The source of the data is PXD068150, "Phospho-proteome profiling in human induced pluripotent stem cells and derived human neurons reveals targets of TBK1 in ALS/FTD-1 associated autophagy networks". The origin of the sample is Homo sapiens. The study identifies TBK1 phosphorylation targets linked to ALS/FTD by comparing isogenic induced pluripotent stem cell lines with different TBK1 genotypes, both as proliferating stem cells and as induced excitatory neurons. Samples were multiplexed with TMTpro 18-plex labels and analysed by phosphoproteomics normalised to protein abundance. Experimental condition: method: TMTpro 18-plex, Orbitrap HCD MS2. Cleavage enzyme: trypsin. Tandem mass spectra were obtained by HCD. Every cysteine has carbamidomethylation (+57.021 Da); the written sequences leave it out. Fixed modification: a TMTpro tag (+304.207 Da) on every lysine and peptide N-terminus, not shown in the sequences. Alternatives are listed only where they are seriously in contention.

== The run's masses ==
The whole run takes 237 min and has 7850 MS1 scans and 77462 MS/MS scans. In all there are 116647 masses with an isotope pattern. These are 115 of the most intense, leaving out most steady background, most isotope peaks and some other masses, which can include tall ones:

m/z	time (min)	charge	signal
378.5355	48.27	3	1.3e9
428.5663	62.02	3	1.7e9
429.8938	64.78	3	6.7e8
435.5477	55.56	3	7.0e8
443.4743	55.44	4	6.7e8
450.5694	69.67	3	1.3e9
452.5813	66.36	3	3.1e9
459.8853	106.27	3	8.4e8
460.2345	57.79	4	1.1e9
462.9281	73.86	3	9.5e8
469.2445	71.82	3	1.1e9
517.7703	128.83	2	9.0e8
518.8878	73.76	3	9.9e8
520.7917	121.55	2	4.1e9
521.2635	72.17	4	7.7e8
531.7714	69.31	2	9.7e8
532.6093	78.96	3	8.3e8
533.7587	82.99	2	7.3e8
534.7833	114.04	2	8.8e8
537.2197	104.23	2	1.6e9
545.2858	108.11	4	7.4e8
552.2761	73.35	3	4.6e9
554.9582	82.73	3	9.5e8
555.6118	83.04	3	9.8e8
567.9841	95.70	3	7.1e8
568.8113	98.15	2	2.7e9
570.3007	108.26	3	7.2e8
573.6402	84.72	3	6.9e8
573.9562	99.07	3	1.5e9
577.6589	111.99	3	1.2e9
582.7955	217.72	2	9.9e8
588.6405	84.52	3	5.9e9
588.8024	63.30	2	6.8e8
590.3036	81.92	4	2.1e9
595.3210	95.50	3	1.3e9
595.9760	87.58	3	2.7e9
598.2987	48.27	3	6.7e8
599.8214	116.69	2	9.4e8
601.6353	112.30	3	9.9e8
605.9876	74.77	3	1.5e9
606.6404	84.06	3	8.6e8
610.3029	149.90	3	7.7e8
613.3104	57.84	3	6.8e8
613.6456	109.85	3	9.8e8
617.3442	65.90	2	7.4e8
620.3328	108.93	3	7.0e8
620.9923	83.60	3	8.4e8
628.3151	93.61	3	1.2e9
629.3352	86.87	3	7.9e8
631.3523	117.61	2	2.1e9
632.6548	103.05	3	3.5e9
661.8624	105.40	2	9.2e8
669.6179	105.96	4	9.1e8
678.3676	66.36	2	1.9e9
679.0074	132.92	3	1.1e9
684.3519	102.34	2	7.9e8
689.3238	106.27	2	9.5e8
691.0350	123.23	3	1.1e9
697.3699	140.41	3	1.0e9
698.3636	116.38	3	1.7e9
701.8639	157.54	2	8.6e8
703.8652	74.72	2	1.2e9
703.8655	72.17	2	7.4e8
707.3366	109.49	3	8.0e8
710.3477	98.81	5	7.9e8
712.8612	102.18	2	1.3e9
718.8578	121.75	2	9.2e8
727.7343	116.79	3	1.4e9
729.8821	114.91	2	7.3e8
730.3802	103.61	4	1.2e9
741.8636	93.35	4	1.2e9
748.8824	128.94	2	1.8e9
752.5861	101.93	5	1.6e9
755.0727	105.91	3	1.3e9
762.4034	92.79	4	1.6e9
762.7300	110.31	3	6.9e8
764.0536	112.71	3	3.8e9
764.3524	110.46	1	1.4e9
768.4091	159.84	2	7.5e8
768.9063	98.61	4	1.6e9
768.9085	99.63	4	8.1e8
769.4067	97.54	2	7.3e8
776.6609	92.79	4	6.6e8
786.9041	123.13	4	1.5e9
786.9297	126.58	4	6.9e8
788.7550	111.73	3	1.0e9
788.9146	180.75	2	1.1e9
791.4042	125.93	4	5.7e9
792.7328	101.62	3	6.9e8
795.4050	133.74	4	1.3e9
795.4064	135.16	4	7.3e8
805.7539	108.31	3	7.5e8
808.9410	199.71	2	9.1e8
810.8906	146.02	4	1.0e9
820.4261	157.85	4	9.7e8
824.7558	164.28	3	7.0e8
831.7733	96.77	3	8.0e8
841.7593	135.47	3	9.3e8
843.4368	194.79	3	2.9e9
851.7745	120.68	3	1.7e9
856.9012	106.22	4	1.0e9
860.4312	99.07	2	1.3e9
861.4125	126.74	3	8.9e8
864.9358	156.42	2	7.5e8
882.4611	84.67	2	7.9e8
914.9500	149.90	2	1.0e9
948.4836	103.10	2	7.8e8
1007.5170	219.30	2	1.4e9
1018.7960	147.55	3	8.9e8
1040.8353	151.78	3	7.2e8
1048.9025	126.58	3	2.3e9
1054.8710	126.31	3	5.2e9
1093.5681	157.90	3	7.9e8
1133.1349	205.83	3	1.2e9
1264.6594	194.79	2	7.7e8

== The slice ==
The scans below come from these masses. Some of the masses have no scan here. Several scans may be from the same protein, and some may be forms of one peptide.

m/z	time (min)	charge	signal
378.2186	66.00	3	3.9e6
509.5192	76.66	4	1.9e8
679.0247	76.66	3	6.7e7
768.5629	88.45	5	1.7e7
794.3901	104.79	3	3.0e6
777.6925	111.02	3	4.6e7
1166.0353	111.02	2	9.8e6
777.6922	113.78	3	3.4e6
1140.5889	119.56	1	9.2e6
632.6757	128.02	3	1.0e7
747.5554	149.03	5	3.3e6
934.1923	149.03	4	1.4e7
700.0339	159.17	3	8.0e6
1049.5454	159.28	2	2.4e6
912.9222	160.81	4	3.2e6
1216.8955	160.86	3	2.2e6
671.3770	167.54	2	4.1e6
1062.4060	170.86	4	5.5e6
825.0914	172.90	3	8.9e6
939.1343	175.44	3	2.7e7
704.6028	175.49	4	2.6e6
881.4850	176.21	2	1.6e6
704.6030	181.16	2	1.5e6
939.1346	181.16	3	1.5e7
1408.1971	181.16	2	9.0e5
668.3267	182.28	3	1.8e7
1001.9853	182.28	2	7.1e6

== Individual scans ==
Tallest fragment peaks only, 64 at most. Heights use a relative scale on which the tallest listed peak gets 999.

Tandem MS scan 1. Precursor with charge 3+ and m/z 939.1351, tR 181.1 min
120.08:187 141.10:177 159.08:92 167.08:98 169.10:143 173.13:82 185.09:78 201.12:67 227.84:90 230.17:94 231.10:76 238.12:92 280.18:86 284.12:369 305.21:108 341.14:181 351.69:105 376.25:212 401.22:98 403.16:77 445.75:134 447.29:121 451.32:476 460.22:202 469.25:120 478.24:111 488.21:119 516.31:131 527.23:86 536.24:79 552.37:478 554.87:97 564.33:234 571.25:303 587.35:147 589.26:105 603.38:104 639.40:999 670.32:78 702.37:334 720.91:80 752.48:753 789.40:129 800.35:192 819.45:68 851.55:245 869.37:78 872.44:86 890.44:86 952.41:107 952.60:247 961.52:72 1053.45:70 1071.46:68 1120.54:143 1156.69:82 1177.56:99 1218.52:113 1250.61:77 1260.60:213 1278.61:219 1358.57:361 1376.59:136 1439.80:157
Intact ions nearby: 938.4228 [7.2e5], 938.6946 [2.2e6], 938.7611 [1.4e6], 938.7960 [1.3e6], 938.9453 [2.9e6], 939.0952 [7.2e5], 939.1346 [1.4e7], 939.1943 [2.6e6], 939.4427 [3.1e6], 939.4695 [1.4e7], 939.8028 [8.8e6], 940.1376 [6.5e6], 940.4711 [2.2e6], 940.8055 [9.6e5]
Matched peaks: 120.08 -> immonium F | 141.10 -> PA-CO internal | 159.08 -> GT internal | 169.10 -> PA internal | 173.13 -> TV-CO internal | 201.12 -> TV internal | 231.10 -> TE internal | 284.12 -> PAD internal | 305.21 -> intact tag | 341.14 -> PADG internal | 376.25 -> b1 | 447.29 -> b2 | 451.32 -> y1 | 488.21 -> PADGF internal | 516.31 -> b3-H3PO4 | 552.37 -> y2 | 587.35 -> b4-H3PO4 | 589.26 -> PADGFT internal | 639.40 -> y3 | 702.37 -> b5-H3PO4 | 752.48 -> y4 | 789.40 -> b6-H3PO4 | 800.35 -> b5 | 851.55 -> y5 | 869.37 -> b6-H2O | 890.44 -> b7-H3PO4 | 952.60 -> y6 | 1071.46 -> b8-H2O | 1120.54 -> b9-H3PO4 | 1156.69 -> y8 | 1177.56 -> b10-H3PO4 | 1218.52 -> b9 | 1278.61 -> b11-H3PO4 | 1358.57 -> b11-H2O | 1376.59 -> b11 | 1439.80 -> y11
Top hit: AAS[+79.9663]ADSTTEGTPADGFTVLSTK (0.99)

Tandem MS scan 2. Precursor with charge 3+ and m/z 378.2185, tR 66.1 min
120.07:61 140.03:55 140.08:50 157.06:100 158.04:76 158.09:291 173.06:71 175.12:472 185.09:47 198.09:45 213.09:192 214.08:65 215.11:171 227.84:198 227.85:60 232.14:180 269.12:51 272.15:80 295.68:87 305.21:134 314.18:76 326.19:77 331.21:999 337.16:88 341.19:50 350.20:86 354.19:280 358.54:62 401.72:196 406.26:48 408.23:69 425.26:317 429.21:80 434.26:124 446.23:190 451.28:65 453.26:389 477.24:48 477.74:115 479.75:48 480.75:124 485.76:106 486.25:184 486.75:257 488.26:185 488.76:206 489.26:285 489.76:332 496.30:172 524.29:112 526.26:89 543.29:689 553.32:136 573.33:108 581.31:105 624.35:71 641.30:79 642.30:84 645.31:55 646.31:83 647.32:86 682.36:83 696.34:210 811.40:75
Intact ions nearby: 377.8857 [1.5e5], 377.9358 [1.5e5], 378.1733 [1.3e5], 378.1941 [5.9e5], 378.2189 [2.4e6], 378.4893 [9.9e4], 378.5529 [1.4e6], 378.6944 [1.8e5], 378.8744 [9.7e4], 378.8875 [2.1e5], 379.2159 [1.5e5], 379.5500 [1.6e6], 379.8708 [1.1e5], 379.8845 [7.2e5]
Matched peaks: 158.09 -> y1-NH3 | 175.12 -> y1 | 185.09 -> PD-CO internal | 213.09 -> PD internal | 215.11 -> y2-NH3 | 232.14 -> y2 | 272.15 -> y5²⁺ | 295.68 -> b2²⁺ | 305.21 -> intact tag | 314.18 -> y3-NH3 | 331.21 -> y3 | 341.19 -> y6-H2O²⁺ | 350.20 -> y6²⁺ | 401.72 -> b4²⁺ | 406.26 -> a1 | 429.21 -> y4-NH3 | 434.26 -> b1 | 446.23 -> y4 | 526.26 -> y5-NH3 | 543.29 -> y5 | 573.33 -> b2-NH3 | 682.36 -> y6-NH3
Top hit: ERPDVGR (0.99)

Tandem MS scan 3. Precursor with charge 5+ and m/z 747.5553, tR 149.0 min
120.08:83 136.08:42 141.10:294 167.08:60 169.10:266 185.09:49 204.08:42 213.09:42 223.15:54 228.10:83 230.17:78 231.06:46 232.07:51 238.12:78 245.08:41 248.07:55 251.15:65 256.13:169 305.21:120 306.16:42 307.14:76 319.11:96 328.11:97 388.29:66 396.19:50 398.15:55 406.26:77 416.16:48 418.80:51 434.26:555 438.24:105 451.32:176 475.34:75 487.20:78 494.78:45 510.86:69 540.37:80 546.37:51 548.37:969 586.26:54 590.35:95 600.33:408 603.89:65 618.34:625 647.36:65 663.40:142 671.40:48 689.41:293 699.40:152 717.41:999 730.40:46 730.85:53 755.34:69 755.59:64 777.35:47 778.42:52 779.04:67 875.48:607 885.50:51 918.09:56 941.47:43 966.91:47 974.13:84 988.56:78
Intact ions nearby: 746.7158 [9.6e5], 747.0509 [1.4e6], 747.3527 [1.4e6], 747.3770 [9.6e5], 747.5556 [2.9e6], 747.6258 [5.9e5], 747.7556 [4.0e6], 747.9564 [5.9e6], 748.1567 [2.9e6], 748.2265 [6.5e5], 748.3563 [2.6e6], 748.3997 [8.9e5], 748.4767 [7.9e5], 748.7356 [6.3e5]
Matched peaks: 136.08 -> immonium Y | 141.10 -> PA-CO internal | 167.08 -> PS-H2O internal | 169.10 -> PA internal | 185.09 -> PS internal | 204.08 -> CA-CO internal | 213.09 -> PD internal | 223.15 -> HL-CO internal | 231.06 -> DD internal | 232.07 -> CA internal | 238.12 -> PAS-H2O internal | 248.07 -> SC internal | 251.15 -> HL internal | 256.13 -> PAS internal | 305.21 -> intact tag | 306.16 -> PAH internal | 319.11 -> ASC internal | 328.11 -> PDD internal | 406.26 -> a1 | 416.16 -> PASC internal | 434.26 -> b1 | 438.24 -> y5²⁺ | 451.32 -> y1 | 487.20 -> PASCA internal | 494.78 -> y6²⁺ | 548.37 -> y2 | 586.26 -> PASCAV internal | 590.35 -> a3 | 600.33 -> b3-H2O | 618.34 -> b3 | 647.36 -> y9²⁺ | 663.40 -> y3 | 689.41 -> a4 | 699.40 -> b4-H2O | 717.41 -> b4 | 730.40 -> y11-H3PO4²⁺ | 778.42 -> y4 | 875.48 -> y5 | 885.50 -> b6 | 988.56 -> y6
Top hit: EPSVPASCAVSATYERS[+79.9663]PS[+79.9663]PAHLPDDPK (0.45); EPSVPAS[+79.9663]CAVSATYERSPS[+79.9663]PAHLPDDPK (0.15); EPSVPASCAVS[+79.9663]ATYERSPS[+79.9663]PAHLPDDPK (0.05); EPSVPAS[+79.9663]CAVSATYERS[+79.9663]PSPAHLPDDPK (0.05); something else (0.30)
The peaks do not settle the modification site.

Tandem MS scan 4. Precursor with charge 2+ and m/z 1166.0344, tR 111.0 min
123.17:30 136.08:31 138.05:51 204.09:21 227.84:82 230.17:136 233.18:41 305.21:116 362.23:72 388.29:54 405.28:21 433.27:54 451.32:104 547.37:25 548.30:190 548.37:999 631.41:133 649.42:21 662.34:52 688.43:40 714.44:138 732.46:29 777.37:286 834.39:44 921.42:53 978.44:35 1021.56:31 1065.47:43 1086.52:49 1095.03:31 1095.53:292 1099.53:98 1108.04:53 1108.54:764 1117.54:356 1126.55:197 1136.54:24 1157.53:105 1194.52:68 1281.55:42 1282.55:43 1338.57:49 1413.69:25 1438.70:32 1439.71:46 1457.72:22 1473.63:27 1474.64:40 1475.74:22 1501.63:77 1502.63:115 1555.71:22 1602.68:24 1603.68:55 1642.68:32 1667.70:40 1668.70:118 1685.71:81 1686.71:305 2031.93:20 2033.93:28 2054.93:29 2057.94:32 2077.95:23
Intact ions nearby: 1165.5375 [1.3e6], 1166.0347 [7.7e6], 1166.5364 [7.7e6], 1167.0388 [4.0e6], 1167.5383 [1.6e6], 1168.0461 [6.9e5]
Matched peaks: 136.08 -> immonium Y | 305.21 -> intact tag | 362.23 -> b1 | 405.28 -> a2 | 433.27 -> b2 | 451.32 -> y1 | 548.30 -> b3 | 548.37 -> y2 | 631.41 -> y3-H3PO4 | 662.34 -> b4 | 732.46 -> y4-H3PO4 | 777.37 -> b5 | 834.39 -> b6 | 921.42 -> b7 | 978.44 -> b8 | 1065.47 -> b9 | 1157.53 -> parent-NH3²⁺ | 1194.52 -> b10 | 1281.55 -> b11 | 1282.55 -> b11+i | 1338.57 -> b12 | 1473.63 -> a13 | 1474.64 -> a13+i | 1501.63 -> b13 | 1502.63 -> b13+i | 1602.68 -> b14 | 1685.71 -> b15-H3PO4
Top hit: GADNDGSGSESGYTT[+79.9663]PK (0.95)

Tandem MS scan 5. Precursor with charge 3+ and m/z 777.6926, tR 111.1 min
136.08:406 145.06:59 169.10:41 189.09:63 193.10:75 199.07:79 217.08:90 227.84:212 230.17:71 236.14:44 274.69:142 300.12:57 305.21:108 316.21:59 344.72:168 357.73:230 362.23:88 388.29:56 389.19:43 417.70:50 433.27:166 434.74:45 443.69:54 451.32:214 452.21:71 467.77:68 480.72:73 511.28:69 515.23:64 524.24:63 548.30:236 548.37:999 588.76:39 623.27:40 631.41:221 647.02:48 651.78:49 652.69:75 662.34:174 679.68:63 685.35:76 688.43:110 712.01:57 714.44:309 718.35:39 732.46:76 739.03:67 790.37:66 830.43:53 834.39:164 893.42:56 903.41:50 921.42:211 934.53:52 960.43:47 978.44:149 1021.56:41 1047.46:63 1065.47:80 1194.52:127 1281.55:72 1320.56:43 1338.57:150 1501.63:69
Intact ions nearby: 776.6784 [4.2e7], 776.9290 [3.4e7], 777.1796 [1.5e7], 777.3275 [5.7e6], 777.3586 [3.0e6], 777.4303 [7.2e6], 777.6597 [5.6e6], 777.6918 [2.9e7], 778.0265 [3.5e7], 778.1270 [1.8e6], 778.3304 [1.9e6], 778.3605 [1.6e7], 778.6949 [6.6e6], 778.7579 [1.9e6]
The same neutral mass as scan 4, at another charge and at about the same time. Recurring here: that scan's b8, b9, b10, b11, b12, b13, y1 and y2.
Matched peaks: 136.08 -> immonium Y | 145.06 -> GS internal | 189.09 -> SE-CO internal | 199.07 -> SE-H2O internal | 217.08 -> SE internal | 274.69 -> y2²⁺ | 305.21 -> intact tag | 316.21 -> y3-H3PO4²⁺ | 362.23 -> b1 | 433.27 -> b2 | 451.32 -> y1 | 548.30 -> b3 | 548.37 -> y2 | 631.41 -> y3-H3PO4 | 662.34 -> b4 | 732.46 -> y4-H3PO4 | 830.43 -> y4 | 834.39 -> b6 | 893.42 -> a7 | 903.41 -> b7-H2O | 921.42 -> b7 | 960.43 -> b8-H2O | 978.44 -> b8 | 1047.46 -> b9-H2O | 1065.47 -> b9 | 1194.52 -> b10 | 1281.55 -> b11 | 1320.56 -> b12-H2O | 1338.57 -> b12 | 1501.63 -> b13
Top hit: GADNDGSGSESGYTT[+79.9663]PK (0.99)

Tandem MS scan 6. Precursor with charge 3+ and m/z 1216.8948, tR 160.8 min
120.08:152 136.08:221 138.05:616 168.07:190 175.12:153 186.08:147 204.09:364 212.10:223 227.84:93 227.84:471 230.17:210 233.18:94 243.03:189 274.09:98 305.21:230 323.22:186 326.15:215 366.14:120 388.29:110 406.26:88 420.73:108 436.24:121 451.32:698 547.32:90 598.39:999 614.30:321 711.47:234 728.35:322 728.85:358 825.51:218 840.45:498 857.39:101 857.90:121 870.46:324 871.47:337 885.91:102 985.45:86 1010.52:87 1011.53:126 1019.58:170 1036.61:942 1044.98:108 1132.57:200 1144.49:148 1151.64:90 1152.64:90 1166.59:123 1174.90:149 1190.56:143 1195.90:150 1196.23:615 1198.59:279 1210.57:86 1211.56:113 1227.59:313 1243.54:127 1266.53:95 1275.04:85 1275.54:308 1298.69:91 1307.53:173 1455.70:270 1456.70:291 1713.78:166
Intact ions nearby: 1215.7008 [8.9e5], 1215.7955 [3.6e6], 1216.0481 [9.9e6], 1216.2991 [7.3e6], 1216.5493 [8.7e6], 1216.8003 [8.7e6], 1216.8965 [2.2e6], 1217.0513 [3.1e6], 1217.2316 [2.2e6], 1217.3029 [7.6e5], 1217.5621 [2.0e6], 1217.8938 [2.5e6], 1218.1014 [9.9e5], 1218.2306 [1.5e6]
Matched peaks: 120.08 -> immonium F | 136.08 -> immonium Y | 212.10 -> PN internal | 305.21 -> intact tag | 326.15 -> PNN internal | 406.26 -> b1 | 420.73 -> b4²⁺ | 451.32 -> y1 | 598.39 -> y2 | 614.30 -> b8²⁺ | 711.47 -> y3 | 728.35 -> b10²⁺ | 728.85 -> b10²⁺+i | 825.51 -> y4 | 840.45 -> b4 | 857.39 -> b12²⁺ | 857.90 -> y12-NH3²⁺ | 885.91 -> b13²⁺ | 1019.58 -> y6-NH3 | 1036.61 -> y6 | 1151.64 -> y7 | 1152.64 -> y7+i | 1210.57 -> b8-NH3 | 1227.59 -> b8 | 1298.69 -> y8 | 1455.70 -> b10 | 1456.70 -> b10+i | 1713.78 -> b12
Top hit: TRYDSGQDLDEEGM[+15.9949]NM[+15.9949]GDFDPNNIFK (0.99)

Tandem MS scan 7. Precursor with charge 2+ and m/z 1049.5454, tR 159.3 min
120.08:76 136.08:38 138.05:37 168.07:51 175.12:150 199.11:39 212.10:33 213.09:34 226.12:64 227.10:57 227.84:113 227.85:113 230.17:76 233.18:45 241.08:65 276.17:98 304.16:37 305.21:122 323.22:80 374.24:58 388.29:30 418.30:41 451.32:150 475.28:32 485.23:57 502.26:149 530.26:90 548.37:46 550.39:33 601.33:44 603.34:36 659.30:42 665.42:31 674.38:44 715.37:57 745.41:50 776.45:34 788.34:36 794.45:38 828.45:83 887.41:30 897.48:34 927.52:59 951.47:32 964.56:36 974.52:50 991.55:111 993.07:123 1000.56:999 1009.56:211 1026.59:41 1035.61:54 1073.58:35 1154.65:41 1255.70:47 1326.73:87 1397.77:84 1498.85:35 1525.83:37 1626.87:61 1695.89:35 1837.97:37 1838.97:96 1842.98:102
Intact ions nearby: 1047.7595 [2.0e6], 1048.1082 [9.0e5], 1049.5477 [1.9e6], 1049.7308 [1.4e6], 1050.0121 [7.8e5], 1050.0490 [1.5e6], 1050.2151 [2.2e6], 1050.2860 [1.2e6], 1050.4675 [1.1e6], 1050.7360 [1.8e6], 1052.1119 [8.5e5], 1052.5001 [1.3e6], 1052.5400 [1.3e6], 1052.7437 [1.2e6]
Matched peaks: 175.12 -> y1 | 199.11 -> PE-CO internal | 227.10 -> PE internal | 276.17 -> y2 | 305.21 -> intact tag | 475.28 -> b2-H3PO4 | 485.23 -> y4-NH3 | 502.26 -> y4 | 601.33 -> y5 | 603.34 -> b3-H3PO4 | 674.38 -> b4-H3PO4 | 715.37 -> y6 | 745.41 -> b5-H3PO4 | 828.45 -> y7 | 927.52 -> y8 | 974.52 -> b7-H3PO4 | 1000.56 -> parent-H3PO4²⁺ | 1009.56 -> y9-NH3 | 1026.59 -> y9 | 1073.58 -> b8-H3PO4 | 1154.65 -> y10 | 1255.70 -> y11 | 1326.73 -> y12 | 1397.77 -> y13 | 1498.85 -> b12-H3PO4 | 1525.83 -> y14 | 1626.87 -> y15
Top hit: S[+79.9663]TQAATQVVLNVPETR (0.98)

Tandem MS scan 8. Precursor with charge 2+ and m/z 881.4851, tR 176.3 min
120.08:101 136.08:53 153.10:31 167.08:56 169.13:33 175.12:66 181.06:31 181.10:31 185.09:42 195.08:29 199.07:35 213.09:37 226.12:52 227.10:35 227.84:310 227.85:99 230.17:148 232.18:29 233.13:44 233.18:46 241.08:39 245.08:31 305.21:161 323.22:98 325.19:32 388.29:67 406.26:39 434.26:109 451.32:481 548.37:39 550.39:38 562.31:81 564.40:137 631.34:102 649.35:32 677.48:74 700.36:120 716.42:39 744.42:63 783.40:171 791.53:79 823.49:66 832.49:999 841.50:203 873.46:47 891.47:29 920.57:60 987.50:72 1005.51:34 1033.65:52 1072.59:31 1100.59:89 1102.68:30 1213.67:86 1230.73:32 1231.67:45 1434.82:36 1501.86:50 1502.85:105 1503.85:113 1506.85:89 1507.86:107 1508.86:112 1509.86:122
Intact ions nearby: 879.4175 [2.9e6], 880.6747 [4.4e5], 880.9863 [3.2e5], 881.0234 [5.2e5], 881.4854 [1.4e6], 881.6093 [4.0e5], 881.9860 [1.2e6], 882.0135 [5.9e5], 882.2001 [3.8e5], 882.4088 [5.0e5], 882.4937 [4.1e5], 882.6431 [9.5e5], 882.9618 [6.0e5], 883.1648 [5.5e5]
Matched peaks: 305.21 -> intact tag | 406.26 -> a1 | 434.26 -> b1 | 451.32 -> y1 | 562.31 -> b2 | 564.40 -> y2 | 631.34 -> b3-H3PO4 | 677.48 -> y3 | 744.42 -> b4-H3PO4 | 791.53 -> y4 | 832.49 -> parent-H3PO4²⁺ | 873.46 -> b5-H3PO4 | 920.57 -> y5 | 987.50 -> b6-H3PO4 | 1033.65 -> y6 | 1100.59 -> b7-H3PO4 | 1102.68 -> y7-H3PO4 | 1213.67 -> b8-H3PO4 | 1230.73 -> y8-H3PO4
Top hit: EQS[+79.9663]LENLIK (0.99)

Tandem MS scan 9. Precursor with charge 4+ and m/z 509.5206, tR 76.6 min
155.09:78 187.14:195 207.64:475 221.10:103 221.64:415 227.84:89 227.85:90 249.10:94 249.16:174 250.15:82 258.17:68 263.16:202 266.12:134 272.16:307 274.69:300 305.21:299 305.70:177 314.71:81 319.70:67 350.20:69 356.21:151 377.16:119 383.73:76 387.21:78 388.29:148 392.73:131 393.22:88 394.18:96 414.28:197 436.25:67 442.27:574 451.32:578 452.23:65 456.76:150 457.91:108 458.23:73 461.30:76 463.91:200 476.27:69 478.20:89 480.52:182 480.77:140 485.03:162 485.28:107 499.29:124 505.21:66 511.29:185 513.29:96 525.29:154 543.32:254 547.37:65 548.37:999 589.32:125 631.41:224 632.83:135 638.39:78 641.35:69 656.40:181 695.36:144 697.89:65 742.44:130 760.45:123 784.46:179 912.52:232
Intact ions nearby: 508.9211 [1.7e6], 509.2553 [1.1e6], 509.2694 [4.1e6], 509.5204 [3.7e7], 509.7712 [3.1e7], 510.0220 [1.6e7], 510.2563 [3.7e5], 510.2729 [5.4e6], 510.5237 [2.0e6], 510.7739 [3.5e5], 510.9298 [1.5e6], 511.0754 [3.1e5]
Matched peaks: 221.64 -> b1²⁺ | 263.16 -> b2-H2O²⁺ | 266.12 -> QH internal | 272.16 -> b2²⁺ | 274.69 -> y2²⁺ | 305.21 -> intact tag | 319.70 -> b3-H2O²⁺ | 383.73 -> b4-H2O²⁺ | 392.73 -> b4²⁺ | 393.22 -> b7³⁺ | 394.18 -> QQH internal | 414.28 -> a1 | 442.27 -> b1 | 451.32 -> y1 | 456.76 -> b5²⁺ | 485.03 -> parent-H3PO4⁴⁺ | 485.28 -> parent-H3PO4⁴⁺+i | 513.29 -> y6-H3PO4²⁺ | 525.29 -> b6²⁺ | 543.32 -> b2 | 548.37 -> y2 | 589.32 -> b7²⁺ | 631.41 -> y3-H3PO4 | 638.39 -> b3-H2O | 641.35 -> y8-H3PO4²⁺ | 656.40 -> b3 | 695.36 -> b9-H3PO4²⁺ | 697.89 -> y9-H3PO4²⁺ | 760.45 -> y4-H3PO4 | 784.46 -> b4 | 912.52 -> b5
Top hit: HTLQQHQET[+79.9663]PK (0.99)

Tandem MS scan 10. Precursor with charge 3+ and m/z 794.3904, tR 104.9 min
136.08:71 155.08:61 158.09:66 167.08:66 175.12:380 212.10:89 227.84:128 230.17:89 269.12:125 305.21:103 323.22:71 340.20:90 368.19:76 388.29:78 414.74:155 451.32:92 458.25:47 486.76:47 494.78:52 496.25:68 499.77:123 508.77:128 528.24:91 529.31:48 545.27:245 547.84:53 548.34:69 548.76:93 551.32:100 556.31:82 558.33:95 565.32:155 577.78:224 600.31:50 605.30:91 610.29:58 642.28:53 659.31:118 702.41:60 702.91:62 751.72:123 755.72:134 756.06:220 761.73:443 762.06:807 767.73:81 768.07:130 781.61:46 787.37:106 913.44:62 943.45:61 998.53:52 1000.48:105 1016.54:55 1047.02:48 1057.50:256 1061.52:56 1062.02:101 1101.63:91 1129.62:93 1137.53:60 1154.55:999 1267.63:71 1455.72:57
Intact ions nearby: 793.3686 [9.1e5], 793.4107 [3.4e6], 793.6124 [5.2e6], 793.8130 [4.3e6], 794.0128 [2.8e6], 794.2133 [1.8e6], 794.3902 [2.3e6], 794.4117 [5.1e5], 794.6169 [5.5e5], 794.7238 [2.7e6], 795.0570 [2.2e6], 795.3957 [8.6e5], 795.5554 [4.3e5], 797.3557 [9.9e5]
Matched peaks: 155.08 -> PG internal | 158.09 -> y1-NH3 | 175.12 -> y1 | 212.10 -> NP internal | 269.12 -> PGGG internal | 305.21 -> intact tag | 368.19 -> PGGGV internal | 414.74 -> b5-H3PO4²⁺ | 458.25 -> b6-H3PO4²⁺ | 496.25 -> PGGGVQ internal | 508.77 -> b7-H3PO4²⁺ | 528.24 -> y5-NH3 | 545.27 -> y5 | 548.76 -> b7-H2O²⁺ | 558.33 -> b2-NH3 | 565.32 -> b8-H3PO4²⁺ | 577.78 -> y12²⁺ | 605.30 -> b8-H2O²⁺ | 642.28 -> y6-NH3 | 659.31 -> y6 | 761.73 -> parent-H3PO4³⁺ | 762.06 -> parent-H3PO4³⁺+i | 787.37 -> y7 | 943.45 -> y9 | 1000.48 -> y10 | 1016.54 -> b7-H3PO4 | 1057.50 -> y11 | 1129.62 -> b8-H3PO4 | 1137.53 -> y12-NH3 | 1154.55 -> y12 | 1267.63 -> y13 | 1455.72 -> y15
Top hit: RNPSS[+79.9663]STLPGGGVQNPSADR (0.75); RNPS[+79.9663]SSTLPGGGVQNPSADR (0.25)
The peaks do not settle the modification site.

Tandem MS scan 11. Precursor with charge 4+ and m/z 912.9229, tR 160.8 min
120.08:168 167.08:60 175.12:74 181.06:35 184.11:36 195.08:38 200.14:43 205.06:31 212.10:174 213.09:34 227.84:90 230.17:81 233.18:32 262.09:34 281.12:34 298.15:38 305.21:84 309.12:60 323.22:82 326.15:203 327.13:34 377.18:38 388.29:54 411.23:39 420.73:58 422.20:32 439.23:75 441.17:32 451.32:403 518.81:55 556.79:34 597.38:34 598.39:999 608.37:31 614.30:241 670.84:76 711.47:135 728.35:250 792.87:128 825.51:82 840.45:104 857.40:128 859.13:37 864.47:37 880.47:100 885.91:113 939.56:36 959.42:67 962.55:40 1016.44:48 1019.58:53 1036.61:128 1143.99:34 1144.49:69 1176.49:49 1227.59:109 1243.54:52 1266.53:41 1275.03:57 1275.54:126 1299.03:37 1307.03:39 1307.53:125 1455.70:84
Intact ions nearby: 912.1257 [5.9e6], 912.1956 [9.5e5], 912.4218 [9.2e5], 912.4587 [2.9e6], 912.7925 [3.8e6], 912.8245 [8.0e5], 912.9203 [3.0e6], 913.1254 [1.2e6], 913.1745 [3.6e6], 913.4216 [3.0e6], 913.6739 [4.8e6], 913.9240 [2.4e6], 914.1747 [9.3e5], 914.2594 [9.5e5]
Same neutral mass as scan 6, at another charge and at about the same time. Recurring here: scan 6's b10²⁺, b12²⁺, b13²⁺, y1, y2, y3, y4 and y6.
Matched peaks: 120.08 -> immonium F | 184.11 -> PN-CO internal | 205.06 -> GM[+15.9949] internal | 212.10 -> PN internal | 213.09 -> DP internal | 262.09 -> M[+15.9949]N internal | 305.21 -> intact tag | 326.15 -> PNN internal | 327.13 -> DPN internal | 420.73 -> b4²⁺ | 439.23 -> PNNI internal | 441.17 -> DPNN internal | 451.32 -> y1 | 518.81 -> y6²⁺ | 556.79 -> b7²⁺ | 598.39 -> y2 | 614.30 -> b8²⁺ | 670.84 -> b9²⁺ | 711.47 -> y3 | 728.35 -> b10²⁺ | 792.87 -> b11²⁺ | 825.51 -> y4 | 840.45 -> b4 | 857.40 -> b12²⁺ | 885.91 -> b13²⁺ | 939.56 -> y5 | 959.42 -> b14²⁺ | 1016.44 -> b15²⁺ | 1019.58 -> y6-NH3 | 1036.61 -> y6 | 1227.59 -> b8 | 1307.03 -> b20²⁺ | 1455.70 -> b10
Top hit: TRYDSGQDLDEEGM[+15.9949]NM[+15.9949]GDFDPNNIFK (0.99)

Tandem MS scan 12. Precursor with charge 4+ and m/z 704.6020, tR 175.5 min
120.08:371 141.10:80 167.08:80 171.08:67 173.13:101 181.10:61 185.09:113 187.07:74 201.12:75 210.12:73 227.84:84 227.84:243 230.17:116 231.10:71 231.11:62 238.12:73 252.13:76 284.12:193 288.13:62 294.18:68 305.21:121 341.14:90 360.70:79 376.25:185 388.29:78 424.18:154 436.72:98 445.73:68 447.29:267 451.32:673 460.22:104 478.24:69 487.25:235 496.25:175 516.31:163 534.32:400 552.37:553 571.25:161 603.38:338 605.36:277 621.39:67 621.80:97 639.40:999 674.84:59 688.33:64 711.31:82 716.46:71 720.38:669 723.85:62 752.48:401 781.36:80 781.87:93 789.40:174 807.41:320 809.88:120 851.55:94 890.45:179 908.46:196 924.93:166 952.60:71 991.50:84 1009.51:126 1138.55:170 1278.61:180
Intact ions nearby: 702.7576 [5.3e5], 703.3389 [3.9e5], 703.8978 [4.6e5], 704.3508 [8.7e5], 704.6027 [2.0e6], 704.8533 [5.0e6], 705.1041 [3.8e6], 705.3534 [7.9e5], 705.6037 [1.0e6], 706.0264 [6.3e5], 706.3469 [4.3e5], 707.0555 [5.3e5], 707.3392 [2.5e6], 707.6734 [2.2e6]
The same neutral mass as scan 1, in a different charge state, but 6 min earlier. A modification may sit on another residue here, which would move the fragments between the two sites. Recurring here: that scan's b1, b2, y1, y2, y3, y4, y5 and y6.
Matched peaks: 120.08 -> immonium F | 173.13 -> TV-CO internal | 187.07 -> AD internal | 201.12 -> TV internal | 231.10 -> TE internal | 284.12 -> PAD internal | 305.21 -> intact tag | 341.14 -> PADG internal | 376.25 -> b1 | 447.29 -> b2 | 451.32 -> y1 | 516.31 -> b3-H2O | 534.32 -> b3 | 552.37 -> y2 | 605.36 -> b4 | 621.39 -> y3-H2O | 639.40 -> y3 | 720.38 -> b5 | 752.48 -> y4 | 789.40 -> b6-H2O | 807.41 -> b6 | 851.55 -> y5 | 890.45 -> b7-H2O | 908.46 -> b7 | 952.60 -> y6 | 991.50 -> b8-H2O | 1009.51 -> b8 | 1138.55 -> b9 | 1278.61 -> b11-H3PO4
Top hit: AASADSTTEGT[+79.9663]PADGFTVLSTK (0.99)

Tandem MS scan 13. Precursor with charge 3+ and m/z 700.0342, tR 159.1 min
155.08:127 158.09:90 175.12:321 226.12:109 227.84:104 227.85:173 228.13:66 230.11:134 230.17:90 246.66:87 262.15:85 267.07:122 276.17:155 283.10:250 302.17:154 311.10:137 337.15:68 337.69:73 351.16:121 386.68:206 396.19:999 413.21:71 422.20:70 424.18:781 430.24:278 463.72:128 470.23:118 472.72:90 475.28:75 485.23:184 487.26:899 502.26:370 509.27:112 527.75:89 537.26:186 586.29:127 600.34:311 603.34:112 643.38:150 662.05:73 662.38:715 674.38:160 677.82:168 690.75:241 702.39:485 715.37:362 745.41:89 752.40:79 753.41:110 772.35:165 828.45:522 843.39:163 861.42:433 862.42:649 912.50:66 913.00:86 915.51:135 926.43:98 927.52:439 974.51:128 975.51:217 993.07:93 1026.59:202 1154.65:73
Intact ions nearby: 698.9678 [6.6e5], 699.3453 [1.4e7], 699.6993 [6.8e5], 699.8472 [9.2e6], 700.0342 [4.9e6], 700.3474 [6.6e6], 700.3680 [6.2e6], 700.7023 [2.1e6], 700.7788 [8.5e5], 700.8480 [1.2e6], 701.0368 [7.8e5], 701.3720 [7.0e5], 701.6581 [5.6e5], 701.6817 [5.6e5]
The same neutral mass as scan 7, in a different charge state and at about the same time. The peaks in common include that scan's y1, y2, y4, y6, y7, y8, y9 and y10.
Matched peaks: 158.09 -> y1-NH3 | 175.12 -> y1 | 276.17 -> y2 | 475.28 -> b2-H3PO4 | 485.23 -> y4-NH3 | 502.26 -> y4 | 603.34 -> b3-H3PO4 | 674.38 -> b4-H3PO4 | 715.37 -> y6 | 745.41 -> b5-H3PO4 | 772.35 -> b4 | 828.45 -> y7 | 843.39 -> b5 | 926.43 -> b6-H2O | 927.52 -> y8 | 1026.59 -> y9 | 1154.65 -> y10
Top hit: S[+79.9663]TQAATQVVLNVPETR (0.70); ST[+79.9663]QAATQVVLNVPETR (0.30)
The peaks do not settle the modification site.

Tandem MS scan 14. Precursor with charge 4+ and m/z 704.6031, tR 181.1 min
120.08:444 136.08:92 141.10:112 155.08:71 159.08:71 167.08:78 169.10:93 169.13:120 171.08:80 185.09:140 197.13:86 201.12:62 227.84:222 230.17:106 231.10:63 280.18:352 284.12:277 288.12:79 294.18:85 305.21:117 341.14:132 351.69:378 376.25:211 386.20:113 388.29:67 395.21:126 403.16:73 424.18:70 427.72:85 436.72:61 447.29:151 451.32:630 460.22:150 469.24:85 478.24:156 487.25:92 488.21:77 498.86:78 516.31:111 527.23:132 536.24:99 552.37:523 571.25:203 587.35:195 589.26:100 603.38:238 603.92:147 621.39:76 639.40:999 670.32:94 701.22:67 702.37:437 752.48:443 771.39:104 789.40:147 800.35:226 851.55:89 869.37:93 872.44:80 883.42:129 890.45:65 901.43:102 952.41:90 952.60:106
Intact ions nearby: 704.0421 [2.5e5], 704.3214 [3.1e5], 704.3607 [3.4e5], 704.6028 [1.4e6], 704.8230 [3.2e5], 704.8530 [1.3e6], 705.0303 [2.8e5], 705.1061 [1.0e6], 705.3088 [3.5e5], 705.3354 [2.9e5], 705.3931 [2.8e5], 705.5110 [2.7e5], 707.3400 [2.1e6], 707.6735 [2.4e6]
Same neutral mass as scan 1, in a different charge state and at about the same time. The peaks in common include scan 1's b2, b5, y1, y2, y3, y4, y5 and y6.
Matched peaks: 120.08 -> immonium F | 141.10 -> PA-CO internal | 159.08 -> GT internal | 169.10 -> PA internal | 201.12 -> TV internal | 231.10 -> TE internal | 284.12 -> PAD internal | 288.12 -> TEG internal | 305.21 -> intact tag | 341.14 -> PADG internal | 376.25 -> b1 | 447.29 -> b2 | 451.32 -> y1 | 488.21 -> PADGF internal | 516.31 -> b3-H3PO4 | 552.37 -> y2 | 587.35 -> b4-H3PO4 | 589.26 -> PADGFT internal | 621.39 -> y3-H2O | 639.40 -> y3 | 702.37 -> b5-H3PO4 | 752.48 -> y4 | 789.40 -> b6-H3PO4 | 800.35 -> b5 | 851.55 -> y5 | 869.37 -> b6-H2O | 890.45 -> b7-H3PO4 | 952.60 -> y6
Top hit: AAS[+79.9663]ADSTTEGTPADGFTVLSTK (0.99)

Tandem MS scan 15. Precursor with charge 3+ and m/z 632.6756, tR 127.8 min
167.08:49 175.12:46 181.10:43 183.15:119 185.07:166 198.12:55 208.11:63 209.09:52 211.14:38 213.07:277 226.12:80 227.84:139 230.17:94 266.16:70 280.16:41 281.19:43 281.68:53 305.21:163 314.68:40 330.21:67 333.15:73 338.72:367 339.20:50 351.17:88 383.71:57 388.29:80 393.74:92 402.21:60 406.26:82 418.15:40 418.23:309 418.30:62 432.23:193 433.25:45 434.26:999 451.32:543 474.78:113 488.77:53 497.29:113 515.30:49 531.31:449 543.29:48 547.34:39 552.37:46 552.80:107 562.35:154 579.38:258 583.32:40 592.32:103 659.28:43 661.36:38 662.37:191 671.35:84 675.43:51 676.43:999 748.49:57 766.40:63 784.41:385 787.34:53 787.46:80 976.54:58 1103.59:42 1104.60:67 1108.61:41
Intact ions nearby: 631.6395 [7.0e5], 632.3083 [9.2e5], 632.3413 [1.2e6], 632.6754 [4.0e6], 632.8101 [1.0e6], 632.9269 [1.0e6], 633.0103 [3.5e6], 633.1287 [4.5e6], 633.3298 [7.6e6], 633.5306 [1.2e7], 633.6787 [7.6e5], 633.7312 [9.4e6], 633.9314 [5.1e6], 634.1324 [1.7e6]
Matched peaks: 183.15 -> PL-CO internal | 198.12 -> QP-CO internal | 211.14 -> PL internal | 226.12 -> QP internal | 281.68 -> y2-NH3²⁺ | 305.21 -> intact tag | 330.21 -> y3-NH3²⁺ | 338.72 -> y3²⁺ | 339.20 -> PLQ internal | 406.26 -> a1 | 434.26 -> b1 | 451.32 -> y1 | 531.31 -> b2 | 562.35 -> y2-NH3 | 579.38 -> y2 | 659.28 -> PPSS[+79.9663]PL internal | 676.43 -> y3 | 784.41 -> b5-H3PO4 | 787.46 -> y4-NH3
Top hit: EPPSS[+79.9663]PLQPQK (0.75); EPPS[+79.9663]SPLQPQK (0.20)
The peaks do not settle the modification site.

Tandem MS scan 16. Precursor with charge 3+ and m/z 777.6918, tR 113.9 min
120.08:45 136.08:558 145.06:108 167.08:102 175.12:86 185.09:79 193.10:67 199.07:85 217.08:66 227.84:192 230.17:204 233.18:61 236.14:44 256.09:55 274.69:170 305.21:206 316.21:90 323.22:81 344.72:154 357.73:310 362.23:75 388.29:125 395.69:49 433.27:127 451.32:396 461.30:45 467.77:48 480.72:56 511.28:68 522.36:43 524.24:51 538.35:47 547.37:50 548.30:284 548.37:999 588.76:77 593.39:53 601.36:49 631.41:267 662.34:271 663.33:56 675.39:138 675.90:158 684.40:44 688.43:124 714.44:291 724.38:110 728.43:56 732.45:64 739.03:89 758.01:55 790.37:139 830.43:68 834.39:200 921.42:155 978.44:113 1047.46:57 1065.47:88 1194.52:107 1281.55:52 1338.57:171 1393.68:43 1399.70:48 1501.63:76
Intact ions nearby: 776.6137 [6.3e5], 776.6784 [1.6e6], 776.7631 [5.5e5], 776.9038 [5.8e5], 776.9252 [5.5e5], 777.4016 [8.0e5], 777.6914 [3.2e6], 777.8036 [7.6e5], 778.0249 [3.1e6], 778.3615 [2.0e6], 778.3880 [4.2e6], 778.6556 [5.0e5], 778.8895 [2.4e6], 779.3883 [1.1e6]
Same neutral mass as scan 4, at another charge, but 3 min later. Shared peaks include scan 4's b8, b9, b10, b11, b12, b13, y1 and y2.
Matched peaks: 136.08 -> immonium Y | 145.06 -> GS internal | 199.07 -> SE-H2O internal | 217.08 -> SE internal | 274.69 -> y2²⁺ | 305.21 -> intact tag | 316.21 -> y3-H3PO4²⁺ | 362.23 -> b1 | 433.27 -> b2 | 451.32 -> y1 | 548.30 -> b3 | 548.37 -> y2 | 631.41 -> y3-H3PO4 | 662.34 -> b4 | 732.45 -> y4-H3PO4 | 830.43 -> y4 | 834.39 -> b6 | 921.42 -> b7 | 978.44 -> b8 | 1047.46 -> b9-H2O | 1065.47 -> b9 | 1194.52 -> b10 | 1281.55 -> b11 | 1338.57 -> b12 | 1399.70 -> y11-H3PO4 | 1501.63 -> b13
Top hit: GADNDGSGSESGYTT[+79.9663]PK (0.99)

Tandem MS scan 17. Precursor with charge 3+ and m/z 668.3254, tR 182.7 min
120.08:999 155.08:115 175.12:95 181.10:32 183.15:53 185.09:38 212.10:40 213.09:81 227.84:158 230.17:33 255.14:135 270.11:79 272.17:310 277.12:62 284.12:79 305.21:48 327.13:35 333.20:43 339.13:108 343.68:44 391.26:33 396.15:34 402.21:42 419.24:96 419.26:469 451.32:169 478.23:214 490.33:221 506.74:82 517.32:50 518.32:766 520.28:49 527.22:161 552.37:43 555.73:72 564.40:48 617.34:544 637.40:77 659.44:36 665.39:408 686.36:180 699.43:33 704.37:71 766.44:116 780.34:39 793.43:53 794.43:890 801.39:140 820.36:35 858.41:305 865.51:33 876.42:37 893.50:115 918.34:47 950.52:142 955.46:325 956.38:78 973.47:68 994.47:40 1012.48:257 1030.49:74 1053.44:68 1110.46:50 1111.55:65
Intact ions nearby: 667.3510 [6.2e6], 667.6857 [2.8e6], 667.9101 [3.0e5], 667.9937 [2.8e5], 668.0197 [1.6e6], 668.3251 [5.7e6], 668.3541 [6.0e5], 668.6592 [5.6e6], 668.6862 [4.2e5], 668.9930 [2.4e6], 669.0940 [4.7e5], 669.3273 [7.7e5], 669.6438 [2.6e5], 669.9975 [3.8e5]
Matched peaks: 120.08 -> immonium F | 155.08 -> GP internal | 175.12 -> y1 | 212.10 -> GPG internal | 255.14 -> y2-NH3 | 270.11 -> PGD internal | 272.17 -> y2 | 277.12 -> FE internal | 305.21 -> intact tag | 327.13 -> GPGD internal | 343.68 -> y6-H3PO4²⁺ | 391.26 -> a1 | 402.21 -> y3-NH3 | 419.24 -> y3 | 419.26 -> b1 | 478.23 -> y9-H3PO4²⁺ | 490.33 -> a2 | 506.74 -> y10-H3PO4²⁺ | 518.32 -> b2 | 520.28 -> y4 | 527.22 -> y9²⁺ | 555.73 -> y10²⁺ | 617.34 -> y5 | 637.40 -> a3 | 665.39 -> b3 | 686.36 -> y6-H3PO4 | 766.44 -> a4 | 794.43 -> b4 | 801.39 -> y7-H3PO4 | 858.41 -> y8-H3PO4 | 865.51 -> a5 | 893.50 -> b5 | 950.52 -> b6 | 955.46 -> y9-H3PO4 | 956.38 -> y8 | 1012.48 -> y10-H3PO4 | 1053.44 -> y9 | 1110.46 -> y10 | 1111.55 -> y11-H3PO4
Top hit: NVFEVGPGDS[+79.9663]PTFPR (0.99)

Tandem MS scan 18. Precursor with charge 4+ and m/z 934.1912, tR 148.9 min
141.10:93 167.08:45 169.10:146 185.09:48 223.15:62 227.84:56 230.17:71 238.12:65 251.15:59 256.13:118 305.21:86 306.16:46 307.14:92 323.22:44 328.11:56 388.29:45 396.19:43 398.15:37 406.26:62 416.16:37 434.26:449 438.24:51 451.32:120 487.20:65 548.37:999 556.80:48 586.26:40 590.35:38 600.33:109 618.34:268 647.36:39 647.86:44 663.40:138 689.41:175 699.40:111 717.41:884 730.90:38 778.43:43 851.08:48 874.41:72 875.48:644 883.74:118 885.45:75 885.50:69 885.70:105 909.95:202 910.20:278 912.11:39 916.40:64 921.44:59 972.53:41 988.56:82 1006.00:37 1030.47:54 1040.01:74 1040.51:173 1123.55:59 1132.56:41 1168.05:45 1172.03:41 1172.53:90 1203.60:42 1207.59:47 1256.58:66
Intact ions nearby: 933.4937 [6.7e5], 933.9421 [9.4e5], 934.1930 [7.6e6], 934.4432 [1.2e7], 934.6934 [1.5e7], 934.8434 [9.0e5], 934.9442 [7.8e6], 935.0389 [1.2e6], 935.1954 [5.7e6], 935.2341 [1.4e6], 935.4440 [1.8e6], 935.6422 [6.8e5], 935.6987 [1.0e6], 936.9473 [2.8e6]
Matched peaks: 141.10 -> PA-CO internal | 167.08 -> PS-H2O internal | 169.10 -> PA internal | 185.09 -> PS internal | 223.15 -> HL-CO internal | 238.12 -> PAS-H2O internal | 251.15 -> HL internal | 256.13 -> PAS internal | 305.21 -> intact tag | 306.16 -> PAH internal | 328.11 -> PDD internal | 406.26 -> a1 | 416.16 -> PASC internal | 434.26 -> b1 | 438.24 -> y5²⁺ | 451.32 -> y1 | 487.20 -> PASCA internal | 548.37 -> y2 | 586.26 -> PASCAV internal | 590.35 -> a3 | 600.33 -> b3-H2O | 618.34 -> b3 | 647.36 -> y9²⁺ | 647.86 -> y9²⁺+i | 663.40 -> y3 | 689.41 -> a4 | 699.40 -> b4-H2O | 717.41 -> b4 | 778.43 -> y4 | 875.48 -> y5 | 885.50 -> b6 | 972.53 -> b7 | 988.56 -> y6 | 1040.01 -> b17-H3PO4²⁺ | 1040.51 -> b17-H3PO4²⁺+i | 1132.56 -> b8 | 1172.03 -> b19-H3PO4²⁺ | 1172.53 -> b19-H3PO4²⁺+i | 1203.60 -> b9
Top hit: EPSVPASCAVSATYERS[+79.9663]PS[+79.9663]PAHLPDDPK (0.60); EPSVPASCAVS[+79.9663]ATYERSPS[+79.9663]PAHLPDDPK (0.15); EPSVPASCAVS[+79.9663]ATYERS[+79.9663]PSPAHLPDDPK (0.10); EPSVPASCAVSAT[+79.9663]YERSPS[+79.9663]PAHLPDDPK (0.05)
The peaks do not settle the modification site.

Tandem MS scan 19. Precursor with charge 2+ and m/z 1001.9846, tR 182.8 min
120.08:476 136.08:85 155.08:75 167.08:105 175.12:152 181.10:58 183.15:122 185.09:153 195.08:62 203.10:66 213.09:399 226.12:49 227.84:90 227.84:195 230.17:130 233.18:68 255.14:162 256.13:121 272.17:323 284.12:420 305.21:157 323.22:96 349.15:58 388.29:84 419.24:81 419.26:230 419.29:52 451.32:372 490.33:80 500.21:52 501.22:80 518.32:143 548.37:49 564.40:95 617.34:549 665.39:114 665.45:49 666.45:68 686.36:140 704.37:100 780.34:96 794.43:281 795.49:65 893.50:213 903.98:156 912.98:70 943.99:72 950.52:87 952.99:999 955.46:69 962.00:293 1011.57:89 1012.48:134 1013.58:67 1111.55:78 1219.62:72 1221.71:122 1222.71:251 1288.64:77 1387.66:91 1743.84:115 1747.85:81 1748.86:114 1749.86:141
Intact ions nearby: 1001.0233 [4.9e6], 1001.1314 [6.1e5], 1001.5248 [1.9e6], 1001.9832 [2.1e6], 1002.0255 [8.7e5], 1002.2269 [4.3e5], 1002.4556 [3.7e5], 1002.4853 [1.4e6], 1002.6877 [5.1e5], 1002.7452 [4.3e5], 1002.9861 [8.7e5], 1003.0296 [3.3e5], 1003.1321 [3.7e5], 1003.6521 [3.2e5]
Same neutral mass as scan 17, at another charge and at about the same time. The peaks in common include scan 17's b3, b4, b5, b6, y1, y2, y3 and y5.
Matched peaks: 120.08 -> immonium F | 155.08 -> GP internal | 175.12 -> y1 | 255.14 -> y2-NH3 | 272.17 -> y2 | 305.21 -> intact tag | 419.24 -> y3 | 419.26 -> b1 | 490.33 -> a2 | 518.32 -> b2 | 617.34 -> y5 | 665.39 -> b3 | 686.36 -> y6-H3PO4 | 794.43 -> b4 | 893.50 -> b5 | 950.52 -> b6 | 952.99 -> parent-H3PO4²⁺ | 955.46 -> y9-H3PO4 | 1012.48 -> y10-H3PO4 | 1111.55 -> y11-H3PO4 | 1219.62 -> b9 | 1288.64 -> b10-H3PO4 | 1387.66 -> y13-H3PO4
Top hit: NVFEVGPGDS[+79.9663]PTFPR (0.99)

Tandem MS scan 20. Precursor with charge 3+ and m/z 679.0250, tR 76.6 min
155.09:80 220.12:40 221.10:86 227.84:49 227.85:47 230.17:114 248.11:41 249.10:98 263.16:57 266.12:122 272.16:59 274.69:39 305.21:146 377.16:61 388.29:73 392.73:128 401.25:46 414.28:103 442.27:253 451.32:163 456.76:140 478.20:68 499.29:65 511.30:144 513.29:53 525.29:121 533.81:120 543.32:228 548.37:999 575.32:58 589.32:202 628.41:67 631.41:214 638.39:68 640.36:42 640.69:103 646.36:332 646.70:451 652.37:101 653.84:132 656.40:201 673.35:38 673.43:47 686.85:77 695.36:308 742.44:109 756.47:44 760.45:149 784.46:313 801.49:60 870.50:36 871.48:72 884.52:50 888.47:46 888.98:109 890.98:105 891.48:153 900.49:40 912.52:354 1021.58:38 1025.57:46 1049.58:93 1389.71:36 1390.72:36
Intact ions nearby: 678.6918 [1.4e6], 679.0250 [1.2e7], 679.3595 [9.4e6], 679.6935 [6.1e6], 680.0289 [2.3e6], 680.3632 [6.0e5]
Same neutral mass as scan 9, in a different charge state and at about the same time. Shared peaks include scan 9's b4²⁺, b5, b5²⁺, b6²⁺, b7²⁺, y1, y2 and y2²⁺.
Matched peaks: 263.16 -> b2-H2O²⁺ | 266.12 -> QH internal | 272.16 -> b2²⁺ | 274.69 -> y2²⁺ | 305.21 -> intact tag | 392.73 -> b4²⁺ | 414.28 -> a1 | 442.27 -> b1 | 451.32 -> y1 | 456.76 -> b5²⁺ | 513.29 -> y6-H3PO4²⁺ | 525.29 -> b6²⁺ | 543.32 -> b2 | 548.37 -> y2 | 589.32 -> b7²⁺ | 628.41 -> a3 | 631.41 -> y3-H3PO4 | 638.39 -> b3-H2O | 646.36 -> parent-H3PO4³⁺ | 646.70 -> parent-H3PO4³⁺+i | 653.84 -> b8²⁺ | 656.40 -> b3 | 673.35 -> parent-NH3³⁺ | 695.36 -> b9-H3PO4²⁺ | 756.47 -> a4 | 760.45 -> y4-H3PO4 | 784.46 -> b4 | 884.52 -> a5 | 912.52 -> b5 | 1021.58 -> a6 | 1025.57 -> y6-H3PO4 | 1049.58 -> b6 | 1389.71 -> b9-H3PO4 | 1390.72 -> b9-H3PO4+i
Top hit: HTLQQHQET[+79.9663]PK (0.99)

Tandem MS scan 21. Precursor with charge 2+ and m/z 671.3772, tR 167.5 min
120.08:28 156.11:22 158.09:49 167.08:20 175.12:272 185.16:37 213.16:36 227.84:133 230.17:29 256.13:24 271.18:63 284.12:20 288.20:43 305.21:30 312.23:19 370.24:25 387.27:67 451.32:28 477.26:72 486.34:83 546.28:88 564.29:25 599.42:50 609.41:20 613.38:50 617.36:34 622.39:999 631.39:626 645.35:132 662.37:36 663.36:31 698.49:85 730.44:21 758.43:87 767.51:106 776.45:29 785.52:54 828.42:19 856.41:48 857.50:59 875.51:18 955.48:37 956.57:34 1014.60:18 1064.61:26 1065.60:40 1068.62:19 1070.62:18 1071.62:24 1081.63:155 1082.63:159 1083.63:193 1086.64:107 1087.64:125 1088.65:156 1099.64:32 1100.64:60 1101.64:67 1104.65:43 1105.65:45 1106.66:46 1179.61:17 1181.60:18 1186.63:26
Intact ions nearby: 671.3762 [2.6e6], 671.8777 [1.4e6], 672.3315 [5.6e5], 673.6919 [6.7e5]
Matched peaks: 158.09 -> y1-NH3 | 175.12 -> y1 | 185.16 -> VI-CO internal | 213.16 -> VI internal | 271.18 -> y2-NH3 | 288.20 -> y2 | 305.21 -> intact tag | 312.23 -> VIV internal | 370.24 -> y3-NH3 | 387.27 -> y3 | 477.26 -> b2 | 486.34 -> y4 | 546.28 -> b3-H3PO4 | 599.42 -> y5 | 622.39 -> parent-H3PO4²⁺ | 645.35 -> b4-H3PO4 | 662.37 -> parent-H2O²⁺ | 698.49 -> y6 | 758.43 -> b5-H3PO4 | 767.51 -> y7-H3PO4 | 828.42 -> a5 | 856.41 -> b5 | 857.50 -> b6-H3PO4 | 955.48 -> b6 | 956.57 -> b7-H3PO4
Top hit: GDS[+79.9663]VIVVLR (0.99)

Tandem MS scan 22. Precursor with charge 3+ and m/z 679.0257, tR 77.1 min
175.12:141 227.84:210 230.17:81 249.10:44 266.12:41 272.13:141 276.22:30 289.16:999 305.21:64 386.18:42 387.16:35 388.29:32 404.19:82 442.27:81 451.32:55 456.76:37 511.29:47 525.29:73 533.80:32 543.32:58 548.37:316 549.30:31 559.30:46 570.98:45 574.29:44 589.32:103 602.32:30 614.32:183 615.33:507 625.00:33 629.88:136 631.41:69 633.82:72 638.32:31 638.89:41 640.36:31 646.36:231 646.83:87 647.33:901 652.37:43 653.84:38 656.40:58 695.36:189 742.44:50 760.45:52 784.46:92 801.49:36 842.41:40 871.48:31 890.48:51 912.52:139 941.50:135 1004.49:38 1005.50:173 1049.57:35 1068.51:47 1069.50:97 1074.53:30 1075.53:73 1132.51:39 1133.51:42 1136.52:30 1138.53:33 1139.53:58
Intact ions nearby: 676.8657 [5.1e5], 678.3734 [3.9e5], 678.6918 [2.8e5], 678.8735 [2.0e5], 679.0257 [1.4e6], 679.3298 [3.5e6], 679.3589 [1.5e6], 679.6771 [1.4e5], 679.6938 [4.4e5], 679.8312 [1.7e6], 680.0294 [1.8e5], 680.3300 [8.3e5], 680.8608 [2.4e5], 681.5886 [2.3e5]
The same neutral mass as scan 9, at another charge. Shared peaks include that scan's b3, b4, b5, b5²⁺, b6²⁺, b7²⁺, y1 and y2.
Matched peaks: 305.21 -> intact tag | 442.27 -> b1 | 451.32 -> y1 | 456.76 -> b5²⁺ | 525.29 -> b6²⁺ | 543.32 -> b2 | 548.37 -> y2 | 589.32 -> b7²⁺ | 631.41 -> y3-H3PO4 | 646.36 -> parent-H3PO4³⁺ | 653.84 -> b8²⁺ | 656.40 -> b3 | 695.36 -> b9-H3PO4²⁺ | 760.45 -> y4-H3PO4 | 784.46 -> b4 | 912.52 -> b5 | 1049.57 -> b6
Top hit: HTLQQHQET[+79.9663]PK (0.99)

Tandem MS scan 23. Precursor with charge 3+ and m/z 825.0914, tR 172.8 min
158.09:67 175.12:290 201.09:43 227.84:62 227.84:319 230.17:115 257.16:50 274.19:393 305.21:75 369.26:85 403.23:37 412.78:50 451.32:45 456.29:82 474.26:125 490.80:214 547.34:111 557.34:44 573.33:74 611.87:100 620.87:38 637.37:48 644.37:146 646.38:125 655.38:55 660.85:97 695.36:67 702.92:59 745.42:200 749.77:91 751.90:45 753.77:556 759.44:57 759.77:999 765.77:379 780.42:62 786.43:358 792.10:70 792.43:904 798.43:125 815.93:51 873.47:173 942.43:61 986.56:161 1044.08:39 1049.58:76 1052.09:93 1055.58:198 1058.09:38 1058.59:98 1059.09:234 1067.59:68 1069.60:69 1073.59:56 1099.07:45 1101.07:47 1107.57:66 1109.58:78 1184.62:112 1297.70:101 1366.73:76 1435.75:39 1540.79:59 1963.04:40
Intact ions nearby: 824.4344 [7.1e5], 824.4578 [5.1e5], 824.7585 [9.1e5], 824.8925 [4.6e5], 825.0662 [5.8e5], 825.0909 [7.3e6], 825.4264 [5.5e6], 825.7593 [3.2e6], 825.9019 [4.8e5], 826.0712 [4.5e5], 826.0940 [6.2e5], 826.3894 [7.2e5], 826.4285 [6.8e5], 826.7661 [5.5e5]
Matched peaks: 158.09 -> y1-NH3 | 175.12 -> y1 | 201.09 -> AE internal | 257.16 -> y2-NH3 | 274.19 -> y2 | 305.21 -> intact tag | 369.26 -> b1²⁺ | 403.23 -> y3 | 412.78 -> b2²⁺ | 456.29 -> b3²⁺ | 474.26 -> y4 | 490.80 -> b4-H3PO4²⁺ | 547.34 -> b5-H3PO4²⁺ | 573.33 -> y5 | 611.87 -> b6-H3PO4²⁺ | 644.37 -> y6 | 660.85 -> b6²⁺ | 695.36 -> b7-H3PO4²⁺ | 745.42 -> y7 | 751.90 -> b8-H3PO4²⁺ | 792.43 -> parent-H3PO4³⁺ | 815.93 -> b9-H3PO4²⁺ | 873.47 -> y8 | 986.56 -> y9 | 1055.58 -> y10-H3PO4 | 1184.62 -> y11-H3PO4 | 1297.70 -> y12-H3PO4
Top hit: KSSS[+79.9663]LES[+79.9663]LQTAVAEVR (0.95)

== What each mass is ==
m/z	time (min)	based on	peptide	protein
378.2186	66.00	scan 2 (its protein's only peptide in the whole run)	ERPDVGR	COG8 (rests on one peptide)
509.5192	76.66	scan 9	HTLQQHQET[+79.9663]PK	NUFIP2
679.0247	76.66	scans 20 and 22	HTLQQHQET[+79.9663]PK	NUFIP2
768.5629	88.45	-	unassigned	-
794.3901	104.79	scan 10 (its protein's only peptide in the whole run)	RNPSS[+79.9663]STLPGGGVQNPSADR (site uncertain)	GGA2 (rests on one peptide)
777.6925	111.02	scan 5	GADNDGSGSESGYTT[+79.9663]PK	NUFIP2
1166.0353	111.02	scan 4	GADNDGSGSESGYTT[+79.9663]PK	NUFIP2
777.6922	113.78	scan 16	GADNDGSGSESGYTT[+79.9663]PK	NUFIP2
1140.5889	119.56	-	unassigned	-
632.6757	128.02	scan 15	EPPSS[+79.9663]PLQPQK (site uncertain)	LARP4B
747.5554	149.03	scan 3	EPSVPASCAVSATYERS[+79.9663]PS[+79.9663]PAHLPDDPK (only a guess)	LARP4B, if the peptide is right
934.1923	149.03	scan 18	EPSVPASCAVSATYERS[+79.9663]PS[+79.9663]PAHLPDDPK (site uncertain)	LARP4B
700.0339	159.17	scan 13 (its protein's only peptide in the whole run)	S[+79.9663]TQAATQVVLNVPETR (site uncertain)	PMPCB (rests on one peptide)
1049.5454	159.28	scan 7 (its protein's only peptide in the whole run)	S[+79.9663]TQAATQVVLNVPETR	PMPCB (rests on one peptide)
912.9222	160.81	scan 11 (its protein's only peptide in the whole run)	TRYDSGQDLDEEGM[+15.9949]NM[+15.9949]GDFDPNNIFK	DNAJC7 (rests on one peptide)
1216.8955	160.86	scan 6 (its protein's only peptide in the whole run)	TRYDSGQDLDEEGM[+15.9949]NM[+15.9949]GDFDPNNIFK	DNAJC7 (rests on one peptide)
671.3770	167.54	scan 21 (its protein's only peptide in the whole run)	GDS[+79.9663]VIVVLR	SNRPD2 (rests on one peptide)
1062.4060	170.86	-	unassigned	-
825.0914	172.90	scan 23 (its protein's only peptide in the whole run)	KSSS[+79.9663]LES[+79.9663]LQTAVAEVR	PARD3B (rests on one peptide)
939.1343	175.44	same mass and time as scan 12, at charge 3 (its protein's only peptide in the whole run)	AASADSTTEGT[+79.9663]PADGFTVLSTK	MACROH2A1 (rests on one peptide)
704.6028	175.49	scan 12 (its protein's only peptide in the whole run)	AASADSTTEGT[+79.9663]PADGFTVLSTK	MACROH2A1 (rests on one peptide)
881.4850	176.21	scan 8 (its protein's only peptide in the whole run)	EQS[+79.9663]LENLIK	DPH5 (rests on one peptide)
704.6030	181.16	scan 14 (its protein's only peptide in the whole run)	AAS[+79.9663]ADSTTEGTPADGFTVLSTK	MACROH2A1 (rests on one peptide)
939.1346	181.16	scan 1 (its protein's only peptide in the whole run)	AAS[+79.9663]ADSTTEGTPADGFTVLSTK	MACROH2A1 (rests on one peptide)
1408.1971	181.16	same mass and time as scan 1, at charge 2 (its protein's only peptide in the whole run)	AAS[+79.9663]ADSTTEGTPADGFTVLSTK	MACROH2A1 (rests on one peptide)
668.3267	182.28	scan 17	NVFEVGPGDS[+79.9663]PTFPR	MAP3K11
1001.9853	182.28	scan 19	NVFEVGPGDS[+79.9663]PTFPR	MAP3K11

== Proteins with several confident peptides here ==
- Scans 4, 5, 9, 16, 20 and 22: 2 peptides of FMR1-interacting protein NUFIP2 (NUFIP2, Q7Z417). These scans cover residues 79-89 and 206-222 of its 695 residues.
- Scans 15 and 18: 2 peptides of La-related protein 4B (LARP4B, Q92615). These scans cover residues 583-610 and 660-670 of its 738 residues. Scan 3 may belong here too.